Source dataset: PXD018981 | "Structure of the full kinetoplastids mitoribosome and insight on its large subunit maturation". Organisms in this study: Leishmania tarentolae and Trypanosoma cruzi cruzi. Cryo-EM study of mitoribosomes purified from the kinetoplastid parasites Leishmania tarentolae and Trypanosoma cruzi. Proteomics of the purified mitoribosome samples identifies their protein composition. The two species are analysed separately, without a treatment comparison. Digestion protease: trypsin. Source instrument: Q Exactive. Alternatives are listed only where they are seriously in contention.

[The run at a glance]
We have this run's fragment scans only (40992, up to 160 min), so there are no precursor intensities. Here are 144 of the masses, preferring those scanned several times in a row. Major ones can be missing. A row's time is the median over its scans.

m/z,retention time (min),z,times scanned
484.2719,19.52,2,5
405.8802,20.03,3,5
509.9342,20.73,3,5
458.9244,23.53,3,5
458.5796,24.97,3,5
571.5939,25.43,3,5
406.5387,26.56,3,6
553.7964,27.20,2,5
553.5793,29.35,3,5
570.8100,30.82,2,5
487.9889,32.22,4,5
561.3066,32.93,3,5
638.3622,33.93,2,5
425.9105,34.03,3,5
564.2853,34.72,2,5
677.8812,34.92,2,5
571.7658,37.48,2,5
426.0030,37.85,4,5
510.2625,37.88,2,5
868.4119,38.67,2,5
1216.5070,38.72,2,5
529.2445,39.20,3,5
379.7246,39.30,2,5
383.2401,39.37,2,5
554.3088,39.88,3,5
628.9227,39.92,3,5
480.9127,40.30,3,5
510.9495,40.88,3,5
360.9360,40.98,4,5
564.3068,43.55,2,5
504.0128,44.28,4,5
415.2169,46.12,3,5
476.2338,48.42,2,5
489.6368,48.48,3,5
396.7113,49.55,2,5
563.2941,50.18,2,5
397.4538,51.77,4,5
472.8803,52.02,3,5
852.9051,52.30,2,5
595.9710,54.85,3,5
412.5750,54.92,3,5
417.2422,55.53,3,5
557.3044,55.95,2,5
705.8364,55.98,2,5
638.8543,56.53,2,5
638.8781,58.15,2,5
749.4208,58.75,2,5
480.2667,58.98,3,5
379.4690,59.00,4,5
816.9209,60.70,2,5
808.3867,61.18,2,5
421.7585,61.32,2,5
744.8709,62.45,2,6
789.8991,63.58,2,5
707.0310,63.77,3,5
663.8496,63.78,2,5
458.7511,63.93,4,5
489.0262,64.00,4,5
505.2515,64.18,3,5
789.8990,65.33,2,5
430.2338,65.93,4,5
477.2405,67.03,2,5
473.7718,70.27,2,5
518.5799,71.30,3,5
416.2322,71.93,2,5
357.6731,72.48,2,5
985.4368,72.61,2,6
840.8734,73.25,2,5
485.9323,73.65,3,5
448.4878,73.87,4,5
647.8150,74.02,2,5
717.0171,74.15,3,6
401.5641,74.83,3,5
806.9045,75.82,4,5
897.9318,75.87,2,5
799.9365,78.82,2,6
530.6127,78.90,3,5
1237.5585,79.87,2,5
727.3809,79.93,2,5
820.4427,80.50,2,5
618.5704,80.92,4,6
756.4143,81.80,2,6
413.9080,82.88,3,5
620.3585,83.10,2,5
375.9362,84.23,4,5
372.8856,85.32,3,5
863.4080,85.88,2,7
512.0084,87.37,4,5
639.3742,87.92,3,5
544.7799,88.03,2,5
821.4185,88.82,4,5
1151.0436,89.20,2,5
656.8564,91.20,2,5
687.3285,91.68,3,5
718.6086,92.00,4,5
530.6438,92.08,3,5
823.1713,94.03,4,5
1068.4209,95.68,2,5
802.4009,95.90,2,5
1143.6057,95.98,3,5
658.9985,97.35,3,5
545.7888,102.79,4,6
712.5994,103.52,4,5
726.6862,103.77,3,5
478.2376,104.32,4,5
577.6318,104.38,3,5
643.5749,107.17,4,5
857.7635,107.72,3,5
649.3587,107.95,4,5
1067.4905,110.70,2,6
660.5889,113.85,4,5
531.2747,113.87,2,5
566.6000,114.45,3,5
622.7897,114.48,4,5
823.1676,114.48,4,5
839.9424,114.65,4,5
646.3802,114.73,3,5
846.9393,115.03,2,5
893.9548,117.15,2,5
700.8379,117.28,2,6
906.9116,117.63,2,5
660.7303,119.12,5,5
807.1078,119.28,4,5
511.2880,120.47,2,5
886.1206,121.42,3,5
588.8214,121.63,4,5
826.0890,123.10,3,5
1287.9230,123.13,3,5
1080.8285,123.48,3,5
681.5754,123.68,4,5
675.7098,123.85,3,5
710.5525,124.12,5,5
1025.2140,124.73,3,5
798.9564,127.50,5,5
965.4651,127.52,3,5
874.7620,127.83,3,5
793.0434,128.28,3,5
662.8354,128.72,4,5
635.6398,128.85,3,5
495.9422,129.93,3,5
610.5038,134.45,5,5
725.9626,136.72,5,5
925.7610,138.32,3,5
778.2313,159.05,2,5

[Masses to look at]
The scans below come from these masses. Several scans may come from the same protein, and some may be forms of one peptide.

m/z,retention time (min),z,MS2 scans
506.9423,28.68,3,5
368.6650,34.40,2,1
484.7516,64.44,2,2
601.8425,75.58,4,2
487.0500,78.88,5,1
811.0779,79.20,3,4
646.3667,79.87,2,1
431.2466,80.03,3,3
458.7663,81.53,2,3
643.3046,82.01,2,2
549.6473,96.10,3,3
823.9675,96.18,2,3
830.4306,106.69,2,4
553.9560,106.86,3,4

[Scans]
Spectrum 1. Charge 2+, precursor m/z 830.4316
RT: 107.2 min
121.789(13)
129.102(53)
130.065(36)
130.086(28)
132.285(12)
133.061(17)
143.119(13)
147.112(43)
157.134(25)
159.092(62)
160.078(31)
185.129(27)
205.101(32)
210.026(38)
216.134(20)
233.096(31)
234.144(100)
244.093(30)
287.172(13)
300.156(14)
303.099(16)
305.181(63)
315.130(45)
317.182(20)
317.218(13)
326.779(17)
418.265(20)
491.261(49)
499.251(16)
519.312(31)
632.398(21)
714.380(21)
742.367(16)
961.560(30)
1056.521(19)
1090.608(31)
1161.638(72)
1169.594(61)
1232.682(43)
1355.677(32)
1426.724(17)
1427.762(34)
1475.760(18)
Assignments: y1-H2O 129.102, y1-NH3 130.086, y1 147.112, immonium W 159.092, a2 205.101, y2-H2O 216.134, b2 233.096, y2 234.144, y3-H2O 287.172, y3 305.181, y4 491.261, y12²⁺ 714.380, b9 1056.521, b10 1169.594, b11 1355.677, b12 1426.724, y12 1427.762
Rank 1: MTPEERAQLLWASK 90%
From: Uncharacterized protein (LtaPh_1803300, A0A640KDG8)

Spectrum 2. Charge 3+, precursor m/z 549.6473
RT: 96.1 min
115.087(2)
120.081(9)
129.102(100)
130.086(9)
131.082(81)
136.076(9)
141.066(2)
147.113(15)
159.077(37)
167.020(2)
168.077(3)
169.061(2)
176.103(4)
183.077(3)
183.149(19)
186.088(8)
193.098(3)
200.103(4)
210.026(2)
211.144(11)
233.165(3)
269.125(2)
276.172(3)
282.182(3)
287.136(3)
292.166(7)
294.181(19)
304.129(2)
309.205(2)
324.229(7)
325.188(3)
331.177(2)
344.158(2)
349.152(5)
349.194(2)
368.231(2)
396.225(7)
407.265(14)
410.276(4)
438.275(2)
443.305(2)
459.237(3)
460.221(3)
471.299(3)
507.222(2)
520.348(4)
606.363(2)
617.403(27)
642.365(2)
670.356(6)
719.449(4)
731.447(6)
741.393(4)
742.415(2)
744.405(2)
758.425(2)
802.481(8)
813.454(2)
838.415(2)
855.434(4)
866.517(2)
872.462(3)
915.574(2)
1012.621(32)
Assignments: immonium F 120.081, y1-H2O 129.102, y1-NH3 130.086, a2 131.082, immonium Y 136.076, b2-H2O 141.066, y1 147.113, b2 159.077, PI-CO internal 183.149, QG internal 186.088, AQ internal 200.103, PI internal 211.144, b3-H2O 269.125, y2-H2O 276.172, PIA internal 282.182, b3 287.136, YK internal 292.166, y2 294.181, y5²⁺ 309.205, PIL internal 324.229, NPI internal 325.188, b4 344.158, QGY internal 349.152, PIAN internal 396.225, y3 407.265, KPIA internal 410.276, NPIL internal 438.275, PILF internal 471.299, b5 507.222, y4 520.348, PIANPI internal 606.363, y5 617.403, y6 731.447, y7 802.481, y8 915.574, y9 1012.621
Rank 1: SAQGYKPIANPILFK 99%
From: Uncharacterized protein (LtaPh_1803300, A0A640KDG8)

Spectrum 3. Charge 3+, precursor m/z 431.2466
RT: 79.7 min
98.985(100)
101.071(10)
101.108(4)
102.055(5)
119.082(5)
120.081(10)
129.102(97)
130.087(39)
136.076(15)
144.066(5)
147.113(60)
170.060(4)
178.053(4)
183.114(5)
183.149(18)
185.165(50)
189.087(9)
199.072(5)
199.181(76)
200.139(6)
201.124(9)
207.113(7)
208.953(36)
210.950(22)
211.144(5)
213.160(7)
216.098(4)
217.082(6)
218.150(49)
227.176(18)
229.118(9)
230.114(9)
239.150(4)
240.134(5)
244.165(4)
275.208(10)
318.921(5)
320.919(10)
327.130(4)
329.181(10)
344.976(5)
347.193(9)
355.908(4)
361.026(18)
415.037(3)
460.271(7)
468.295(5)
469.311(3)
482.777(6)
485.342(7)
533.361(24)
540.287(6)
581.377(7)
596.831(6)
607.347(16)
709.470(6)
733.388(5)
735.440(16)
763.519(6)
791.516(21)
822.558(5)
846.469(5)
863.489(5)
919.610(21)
Assignments: immonium Q 101.071, immonium K 101.108, immonium E 102.055, immonium F 120.081, y1-H2O 129.102, y1-NH3 130.087, y1 147.113, a2 185.165, y2-H2O 200.139, y2-NH3 201.124, b2 213.160, y2 218.150, y3-H2O 329.181, y3 347.193, y8²⁺ 482.777, y9²⁺ 540.287, y10²⁺ 596.831, y5 607.347, y6 735.440, y7-NH3 846.469
Rank 1: VLDTQKFLEAK 99%
From: Uncharacterized protein (LtaPh_1803300, A0A640KDG8)

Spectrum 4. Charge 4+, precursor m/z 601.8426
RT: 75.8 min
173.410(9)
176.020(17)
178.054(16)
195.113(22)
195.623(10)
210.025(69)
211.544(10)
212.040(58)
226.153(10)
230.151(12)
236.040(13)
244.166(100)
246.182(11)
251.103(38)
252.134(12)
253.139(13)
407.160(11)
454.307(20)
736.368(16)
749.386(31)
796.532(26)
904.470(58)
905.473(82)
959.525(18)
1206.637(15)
Assignments: no ion series assigned
Rank 1: none found

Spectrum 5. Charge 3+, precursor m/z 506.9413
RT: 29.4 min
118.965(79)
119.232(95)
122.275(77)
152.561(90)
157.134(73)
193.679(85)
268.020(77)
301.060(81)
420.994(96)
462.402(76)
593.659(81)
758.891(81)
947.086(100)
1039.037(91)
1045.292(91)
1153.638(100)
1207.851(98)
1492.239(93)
Assignments: y9 1153.638
Rank 1: IDHRAVHNRC(+57.02)LK 50%
From: Uncharacterized protein (LtaPh_3135200, A0A640KUX8), if the peptide is right

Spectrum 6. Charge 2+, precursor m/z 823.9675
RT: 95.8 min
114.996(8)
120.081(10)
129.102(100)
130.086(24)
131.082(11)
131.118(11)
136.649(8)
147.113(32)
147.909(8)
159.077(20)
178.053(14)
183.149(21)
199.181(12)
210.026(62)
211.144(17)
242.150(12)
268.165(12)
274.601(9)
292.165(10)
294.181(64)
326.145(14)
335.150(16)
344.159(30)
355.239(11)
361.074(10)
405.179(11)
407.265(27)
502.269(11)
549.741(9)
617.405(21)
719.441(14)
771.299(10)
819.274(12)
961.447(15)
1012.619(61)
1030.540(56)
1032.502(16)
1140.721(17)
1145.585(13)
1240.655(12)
Same neutral mass as scan 2, in a different charge state and at about the same time. Recurring here: scan 2's b2, b4, y1, y2, y3, y5 and y9.
Assignments: immonium F 120.081, y1-H2O 129.102, y1-NH3 130.086, a2 131.082, y1 147.113, b2 159.077, PI-CO internal 183.149, PI internal 211.144, YK internal 292.165, y2 294.181, b4-H2O 326.145, b4 344.159, y3 407.265, y5 617.405, y9 1012.619, b10 1030.540, y10 1140.721, b12 1240.655
Rank 1: SAQGYKPIANPILFK 99%
From: Uncharacterized protein (LtaPh_1803300, A0A640KDG8)

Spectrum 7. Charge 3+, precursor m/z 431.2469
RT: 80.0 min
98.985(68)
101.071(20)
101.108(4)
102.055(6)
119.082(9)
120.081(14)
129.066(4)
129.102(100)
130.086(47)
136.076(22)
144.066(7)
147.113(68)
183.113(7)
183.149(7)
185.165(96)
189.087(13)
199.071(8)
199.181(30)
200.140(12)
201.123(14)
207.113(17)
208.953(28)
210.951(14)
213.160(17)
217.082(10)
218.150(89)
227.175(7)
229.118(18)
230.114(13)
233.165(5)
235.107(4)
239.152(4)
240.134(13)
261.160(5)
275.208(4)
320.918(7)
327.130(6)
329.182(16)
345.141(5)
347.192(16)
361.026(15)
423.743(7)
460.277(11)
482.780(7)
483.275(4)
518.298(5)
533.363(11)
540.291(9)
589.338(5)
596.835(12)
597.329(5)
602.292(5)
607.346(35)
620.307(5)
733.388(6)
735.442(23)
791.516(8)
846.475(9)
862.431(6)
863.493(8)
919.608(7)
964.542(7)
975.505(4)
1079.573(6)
The same precursor as scan 3 and at about the same time. The peaks in common include that scan's y1, y2, y3, y5, y6, y8²⁺, y9²⁺ and y10²⁺.
Assignments: immonium Q 101.071, immonium K 101.108, immonium E 102.055, immonium F 120.081, y1-H2O 129.102, y1-NH3 130.086, y1 147.113, a2 185.165, DT-CO internal 189.087, DT-H2O internal 199.071, y2-H2O 200.140, y2-NH3 201.123, b2 213.160, DT internal 217.082, y2 218.150, LD internal 229.118, TQ internal 230.114, FL-CO internal 233.165, FL internal 261.160, DTQ-H2O internal 327.130, y3-H2O 329.182, DTQ internal 345.141, y3 347.192, y7-NH3²⁺ 423.743, y4 460.277, y8²⁺ 482.780, KFLE internal 518.298, y9²⁺ 540.291, y5-H2O 589.338, y10²⁺ 596.835, y5 607.346, y6 735.442, y7-NH3 846.475, y7 863.493, y8 964.542, y9 1079.573
Rank 1: VLDTQKFLEAK 99%
From: Uncharacterized protein (LtaPh_1803300, A0A640KDG8)

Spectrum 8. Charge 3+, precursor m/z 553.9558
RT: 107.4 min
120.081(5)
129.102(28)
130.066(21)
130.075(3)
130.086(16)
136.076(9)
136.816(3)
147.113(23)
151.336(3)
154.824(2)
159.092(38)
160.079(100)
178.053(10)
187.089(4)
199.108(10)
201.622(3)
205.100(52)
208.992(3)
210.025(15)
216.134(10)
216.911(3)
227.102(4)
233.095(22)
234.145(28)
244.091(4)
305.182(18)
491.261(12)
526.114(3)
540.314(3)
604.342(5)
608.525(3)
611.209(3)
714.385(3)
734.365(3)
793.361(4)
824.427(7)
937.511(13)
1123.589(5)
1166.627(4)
Same neutral mass as scan 1, at another charge and at about the same time. Recurring here: scan 1's b2, y1, y2, y3, y4 and y12²⁺.
Assignments: y1-H2O 129.102, y1-NH3 130.086, y1 147.113, immonium W 159.092, TP internal 199.108, a2 205.100, y2-H2O 216.134, PE internal 227.102, b2 233.095, y2 234.145, y3 305.182, y4 491.261, y5 604.342, y12²⁺ 714.385
Rank 1: MTPEERAQLLWASK 90%
From: Uncharacterized protein (LtaPh_1803300, A0A640KDG8)

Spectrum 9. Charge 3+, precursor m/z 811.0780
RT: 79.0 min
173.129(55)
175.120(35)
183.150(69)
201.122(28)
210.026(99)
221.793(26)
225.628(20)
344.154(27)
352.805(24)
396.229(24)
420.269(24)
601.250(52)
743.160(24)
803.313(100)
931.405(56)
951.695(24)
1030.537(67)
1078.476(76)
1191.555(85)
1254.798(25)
Compared with scan 6, the neutral mass is about 784.29 Da heavier. The peaks in common include scan 6's b4 and b10. Moved by the same mass: that scan's y1 to 931.405 (y7 here), y2 to 1078.476 (y8 here), y3 to 1191.555 (y9 here).
Assignments: y1 175.120, b4 344.154, y4 601.250, y6 803.313, y7 931.405, b10 1030.537, y8 1078.476, y9 1191.555
Rank 1: SAQGYKPIANPILFKSDEHC(+57.02)R 90%
From: Uncharacterized protein (LtaPh_1803300, A0A640KDG8)

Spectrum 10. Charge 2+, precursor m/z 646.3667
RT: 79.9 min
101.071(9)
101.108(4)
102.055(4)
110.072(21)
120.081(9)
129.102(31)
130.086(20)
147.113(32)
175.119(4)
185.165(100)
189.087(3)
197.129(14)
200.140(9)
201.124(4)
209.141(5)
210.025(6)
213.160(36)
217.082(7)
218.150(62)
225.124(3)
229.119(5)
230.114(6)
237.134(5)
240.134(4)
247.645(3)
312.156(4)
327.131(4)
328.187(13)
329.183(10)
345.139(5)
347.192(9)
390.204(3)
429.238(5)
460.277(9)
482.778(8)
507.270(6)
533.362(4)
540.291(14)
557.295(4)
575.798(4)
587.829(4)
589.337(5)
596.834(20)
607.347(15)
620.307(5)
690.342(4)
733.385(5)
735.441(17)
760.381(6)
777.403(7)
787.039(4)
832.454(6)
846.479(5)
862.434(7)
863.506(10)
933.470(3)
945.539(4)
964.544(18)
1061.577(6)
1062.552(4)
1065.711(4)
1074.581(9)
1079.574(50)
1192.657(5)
The same neutral mass as scan 7, at another charge and at about the same time. Recurring here: that scan's y5, y6, y7, y8, y8²⁺, y9, y9²⁺ and y10²⁺.
Assignments: immonium Q 101.071, immonium K 101.108, immonium E 102.055, immonium F 120.081, y1-H2O 129.102, y1-NH3 130.086, y1 147.113, a2 185.165, DT-CO internal 189.087, y2-H2O 200.140, y2-NH3 201.124, b2 213.160, DT internal 217.082, y2 218.150, LD internal 229.119, TQ internal 230.114, DTQ-H2O internal 327.131, b3 328.187, y3-H2O 329.183, DTQ internal 345.139, y3 347.192, FLE internal 390.204, b4 429.238, y4 460.277, y8²⁺ 482.778, y9²⁺ 540.291, b5 557.295, y10-H2O²⁺ 587.829, y5-H2O 589.337, y10²⁺ 596.834, y5 607.347, y6 735.441, b7 832.454, y7-NH3 846.479, y7 863.506, b8 945.539, y8 964.544, y9-NH3 1062.552, b9 1074.581, y9 1079.574, y10 1192.657
Rank 1: VLDTQKFLEAK 99%
From: Uncharacterized protein (LtaPh_1803300, A0A640KDG8)

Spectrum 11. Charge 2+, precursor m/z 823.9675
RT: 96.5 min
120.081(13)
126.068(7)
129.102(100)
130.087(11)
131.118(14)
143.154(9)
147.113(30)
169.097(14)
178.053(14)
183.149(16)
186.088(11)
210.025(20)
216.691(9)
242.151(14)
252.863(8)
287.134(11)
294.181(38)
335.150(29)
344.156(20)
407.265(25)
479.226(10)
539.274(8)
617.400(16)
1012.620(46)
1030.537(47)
Same precursor as scan 6. Shared peaks include that scan's b4, b10, y1, y2, y3, y5 and y9.
Assignments: immonium F 120.081, y1-H2O 129.102, y1-NH3 130.087, y1 147.113, QG internal 186.088, b3 287.134, y2 294.181, b4 344.156, y3 407.265, y5 617.400, y9 1012.620, b10 1030.537
Rank 1: SAQGYKPIANPILFK 99%
From: Uncharacterized protein (LtaPh_1803300, A0A640KDG8)

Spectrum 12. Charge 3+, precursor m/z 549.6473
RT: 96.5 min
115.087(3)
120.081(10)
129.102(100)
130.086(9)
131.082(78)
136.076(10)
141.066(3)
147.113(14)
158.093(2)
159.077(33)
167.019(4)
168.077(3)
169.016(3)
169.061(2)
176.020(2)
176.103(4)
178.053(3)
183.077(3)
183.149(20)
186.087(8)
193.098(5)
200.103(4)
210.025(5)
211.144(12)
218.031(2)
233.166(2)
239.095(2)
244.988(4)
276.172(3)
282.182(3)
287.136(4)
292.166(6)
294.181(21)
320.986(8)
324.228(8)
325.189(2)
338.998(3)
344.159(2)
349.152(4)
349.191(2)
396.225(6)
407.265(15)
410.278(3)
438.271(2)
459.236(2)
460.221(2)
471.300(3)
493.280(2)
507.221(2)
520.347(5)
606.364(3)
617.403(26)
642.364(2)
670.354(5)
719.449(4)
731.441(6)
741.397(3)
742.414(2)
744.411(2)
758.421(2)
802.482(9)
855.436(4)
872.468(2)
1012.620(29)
The same precursor as scan 2 and at about the same time. Shared peaks include scan 2's y1, y2, y3, y4, y5, y6, y7 and y9.
Assignments: immonium F 120.081, y1-H2O 129.102, y1-NH3 130.086, a2 131.082, immonium Y 136.076, b2-H2O 141.066, y1 147.113, QG-CO internal 158.093, b2 159.077, PI-CO internal 183.149, QG internal 186.087, AQ internal 200.103, PI internal 211.144, y2-H2O 276.172, PIA internal 282.182, b3 287.136, YK internal 292.166, y2 294.181, PIL internal 324.228, NPI internal 325.189, b4 344.159, QGY internal 349.152, PIAN internal 396.225, y3 407.265, KPIA internal 410.278, NPIL internal 438.271, PILF internal 471.300, PIANP internal 493.280, b5 507.221, y4 520.347, PIANPI internal 606.364, y5 617.403, y6 731.441, y7 802.482, y9 1012.620
Rank 1: SAQGYKPIANPILFK 99%
From: Uncharacterized protein (LtaPh_1803300, A0A640KDG8)

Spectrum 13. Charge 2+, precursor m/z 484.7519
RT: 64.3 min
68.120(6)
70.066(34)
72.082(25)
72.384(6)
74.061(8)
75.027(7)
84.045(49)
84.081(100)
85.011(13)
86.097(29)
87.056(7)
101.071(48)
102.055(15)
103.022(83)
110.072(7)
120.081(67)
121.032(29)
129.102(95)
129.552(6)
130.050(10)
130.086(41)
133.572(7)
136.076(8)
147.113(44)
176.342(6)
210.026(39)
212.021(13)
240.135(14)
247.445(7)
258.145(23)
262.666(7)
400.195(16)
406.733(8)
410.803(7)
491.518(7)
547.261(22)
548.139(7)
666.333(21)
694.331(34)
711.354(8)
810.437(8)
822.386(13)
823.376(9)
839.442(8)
Assignments: immonium Q-NH3 84.045, immonium K-NH3 84.081, immonium N 87.056, immonium Q 101.071, a1 102.055, immonium F 120.081, y1-H2O 129.102, b1 130.050, y1-NH3 130.086, y1 147.113, y2-NH3 258.145, b3 400.195, b4 547.261, a5 666.333, b5 694.331, b6 822.386, y6 839.442
Rank 1: (+42.01)-SNRFFQK 99%
From: Uncharacterized protein (LtaPh_1803300, A0A640KDG8)

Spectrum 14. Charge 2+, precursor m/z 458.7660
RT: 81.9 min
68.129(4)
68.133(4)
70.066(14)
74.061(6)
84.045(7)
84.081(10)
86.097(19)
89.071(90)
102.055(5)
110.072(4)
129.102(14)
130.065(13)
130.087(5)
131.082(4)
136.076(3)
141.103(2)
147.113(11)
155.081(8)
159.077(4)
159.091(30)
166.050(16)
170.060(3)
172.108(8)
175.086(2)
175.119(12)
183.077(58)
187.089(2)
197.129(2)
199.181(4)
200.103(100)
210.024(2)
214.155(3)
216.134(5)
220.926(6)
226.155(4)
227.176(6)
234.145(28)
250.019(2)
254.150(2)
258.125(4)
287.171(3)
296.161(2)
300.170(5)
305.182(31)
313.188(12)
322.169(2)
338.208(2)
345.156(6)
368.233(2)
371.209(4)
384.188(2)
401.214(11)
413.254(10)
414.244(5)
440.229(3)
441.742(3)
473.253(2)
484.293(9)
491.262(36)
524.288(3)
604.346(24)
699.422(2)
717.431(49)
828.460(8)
Relative to scan 8, the neutral mass is about 743.33 Da lighter. The peaks in common include scan 8's y1, y2, y3, y4 and y5.
Assignments: immonium Q-NH3 84.045, immonium K-NH3 84.081, immonium L/I 86.097, y1-H2O 129.102, y1-NH3 130.087, AS-CO internal 131.082, y1 147.113, AS internal 159.077, immonium W 159.091, a2 172.108, b2-NH3 183.077, LL-CO internal 199.181, b2 200.103, y2-H2O 216.134, LL internal 227.176, y2 234.145, WA internal 258.125, y3-H2O 287.171, b3-NH3 296.161, LW internal 300.170, y3 305.182, b3 313.188, WAS internal 345.156, LWA internal 371.209, LLW internal 413.254, y7-H2O²⁺ 414.244, y4-H2O 473.253, LLWA internal 484.293, y4 491.262, y5 604.346, y6-H2O 699.422, y6 717.431, y7-NH3 828.460
Rank 1: AQLLWASK 99%
From: Uncharacterized protein (LtaPh_1803300, A0A640KDG8)

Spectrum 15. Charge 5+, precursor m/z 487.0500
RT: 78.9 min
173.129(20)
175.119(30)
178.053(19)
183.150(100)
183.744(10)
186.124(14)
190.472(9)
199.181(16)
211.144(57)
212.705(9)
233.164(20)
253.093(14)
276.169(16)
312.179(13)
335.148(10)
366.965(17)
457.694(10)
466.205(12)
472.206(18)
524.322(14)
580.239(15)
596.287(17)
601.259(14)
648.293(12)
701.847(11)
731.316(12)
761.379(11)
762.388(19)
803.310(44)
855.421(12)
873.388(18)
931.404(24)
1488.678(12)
Same neutral mass as scan 9, at another charge and at about the same time. Recurring here: scan 9's y1, y4, y6 and y7.
Assignments: y1 175.119, y2 335.148, y7-NH3²⁺ 457.694, y7²⁺ 466.205, y3 472.206, y9²⁺ 596.287, y4 601.259, y6 803.310, y7 931.404
Rank 1: SAQGYKPIANPILFKSDEHC(+57.02)R 90%
From: Uncharacterized protein (LtaPh_1803300, A0A640KDG8)

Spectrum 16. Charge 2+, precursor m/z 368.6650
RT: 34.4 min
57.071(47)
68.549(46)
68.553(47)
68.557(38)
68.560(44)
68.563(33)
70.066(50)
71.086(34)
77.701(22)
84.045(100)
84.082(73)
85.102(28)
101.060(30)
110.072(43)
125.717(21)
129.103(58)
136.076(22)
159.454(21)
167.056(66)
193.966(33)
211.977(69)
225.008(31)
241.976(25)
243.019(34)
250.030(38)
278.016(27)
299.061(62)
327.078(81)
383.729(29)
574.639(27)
Assignments: no ion series assigned
Rank 1: unidentified

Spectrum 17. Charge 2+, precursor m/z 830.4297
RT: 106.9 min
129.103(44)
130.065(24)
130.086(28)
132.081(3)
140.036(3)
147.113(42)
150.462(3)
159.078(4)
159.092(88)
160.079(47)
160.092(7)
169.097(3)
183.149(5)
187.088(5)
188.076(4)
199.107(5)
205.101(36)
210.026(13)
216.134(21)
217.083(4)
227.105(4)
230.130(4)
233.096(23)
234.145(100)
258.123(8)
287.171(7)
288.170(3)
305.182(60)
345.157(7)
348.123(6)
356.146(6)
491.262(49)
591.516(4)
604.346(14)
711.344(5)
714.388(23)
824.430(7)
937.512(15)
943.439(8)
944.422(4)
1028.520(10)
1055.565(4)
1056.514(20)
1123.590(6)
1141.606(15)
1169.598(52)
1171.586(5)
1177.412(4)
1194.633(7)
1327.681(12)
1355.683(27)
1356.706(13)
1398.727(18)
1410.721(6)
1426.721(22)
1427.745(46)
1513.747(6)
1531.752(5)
Same neutral mass as scan 8, at another charge. The peaks in common include that scan's b2, y1, y2, y3, y4, y5 and y12²⁺.
Assignments: y1-H2O 129.103, y1-NH3 130.086, y1 147.113, AS internal 159.078, immonium W 159.092, TP internal 199.107, a2 205.101, y2-H2O 216.134, PE internal 227.105, WA-CO internal 230.130, b2 233.096, y2 234.145, WA internal 258.123, y3-H2O 287.171, y3 305.182, WAS internal 345.157, PEE internal 356.146, y4 491.262, y5 604.346, PEERAQ internal 711.344, y12²⁺ 714.388, b8 943.439, a9 1028.520, b9 1056.514, a10 1141.606, b10 1169.598, a11 1327.681, b11 1355.683, a12 1398.727, b12 1426.721, b13 1513.747
Rank 1: MTPEERAQLLWASK 99%
From: Uncharacterized protein (LtaPh_1803300, A0A640KDG8)

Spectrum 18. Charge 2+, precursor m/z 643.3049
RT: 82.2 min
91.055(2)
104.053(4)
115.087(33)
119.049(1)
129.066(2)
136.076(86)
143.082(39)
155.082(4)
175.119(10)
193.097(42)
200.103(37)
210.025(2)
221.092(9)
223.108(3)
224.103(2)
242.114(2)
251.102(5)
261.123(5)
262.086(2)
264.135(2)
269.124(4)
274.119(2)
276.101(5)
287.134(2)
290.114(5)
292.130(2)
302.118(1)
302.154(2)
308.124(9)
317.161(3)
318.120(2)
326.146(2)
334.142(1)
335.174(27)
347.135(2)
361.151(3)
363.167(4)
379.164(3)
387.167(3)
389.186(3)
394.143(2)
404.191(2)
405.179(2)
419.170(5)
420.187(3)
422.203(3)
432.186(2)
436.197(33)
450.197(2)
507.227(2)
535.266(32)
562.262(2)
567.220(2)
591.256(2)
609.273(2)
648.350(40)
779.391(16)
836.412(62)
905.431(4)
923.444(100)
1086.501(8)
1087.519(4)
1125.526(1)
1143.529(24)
Assignments: immonium M 104.053, a2 115.087, AG internal 129.066, immonium Y 136.076, b2 143.082, y1 175.119, GY-CO internal 193.097, b3 200.103, GY internal 221.092, YS-CO internal 223.108, YS internal 251.102, TC(+57.02) internal 262.086, SGM internal 276.101, GYS-H2O internal 290.114, AGY internal 292.130, GML internal 302.154, GYS internal 308.124, y2-NH3 318.120, a4 335.174, b4 363.167, AGYS internal 379.164, SGML internal 389.186, y3-NH3 419.170, a5 422.203, b5-H2O 432.186, y3 436.197, b5 450.197, y4 535.266, y5 648.350, y6 779.391, y7 836.412, y8-H2O 905.431, y8 923.444, y9 1086.501, y10-H2O 1125.526, y10 1143.529
Rank 1: AAGYSGMLVTC(+57.02)R 99%
From: Uncharacterized protein (LtaPh_1803300, A0A640KDG8)

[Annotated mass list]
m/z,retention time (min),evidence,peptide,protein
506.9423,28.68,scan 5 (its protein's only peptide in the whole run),IDHRAVHNRC(+57.02)LK (uncertain),"Uncharacterized protein (A0A640KUX8), if the peptide is right (rests on one peptide)"
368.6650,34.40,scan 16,unknown,-
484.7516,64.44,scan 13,(+42.01)-SNRFFQK,Uncharacterized protein (A0A640KDG8)
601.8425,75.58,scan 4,unknown,-
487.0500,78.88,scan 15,SAQGYKPIANPILFKSDEHC(+57.02)R,Uncharacterized protein (A0A640KDG8)
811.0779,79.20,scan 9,SAQGYKPIANPILFKSDEHC(+57.02)R,Uncharacterized protein (A0A640KDG8)
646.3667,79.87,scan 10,VLDTQKFLEAK,Uncharacterized protein (A0A640KDG8)
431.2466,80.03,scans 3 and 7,VLDTQKFLEAK,Uncharacterized protein (A0A640KDG8)
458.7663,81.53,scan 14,AQLLWASK,Uncharacterized protein (A0A640KDG8)
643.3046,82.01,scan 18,AAGYSGMLVTC(+57.02)R,Uncharacterized protein (A0A640KDG8)
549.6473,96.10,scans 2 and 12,SAQGYKPIANPILFK,Uncharacterized protein (A0A640KDG8)
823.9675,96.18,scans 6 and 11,SAQGYKPIANPILFK,Uncharacterized protein (A0A640KDG8)
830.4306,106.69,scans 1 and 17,MTPEERAQLLWASK,Uncharacterized protein (A0A640KDG8)
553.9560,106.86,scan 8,MTPEERAQLLWASK,Uncharacterized protein (A0A640KDG8)

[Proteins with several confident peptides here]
- Scans 1, 2, 3, 6, 7, 8, 9, 10, 11, 12, 13, 14, 15, 17 and 18: 7 peptides of Uncharacterized protein (LtaPh_1803300, A0A640KDG8). These scans cover residues 2-8, 22-42, 51-62, 75-85 and 88-101 of its 103 residues.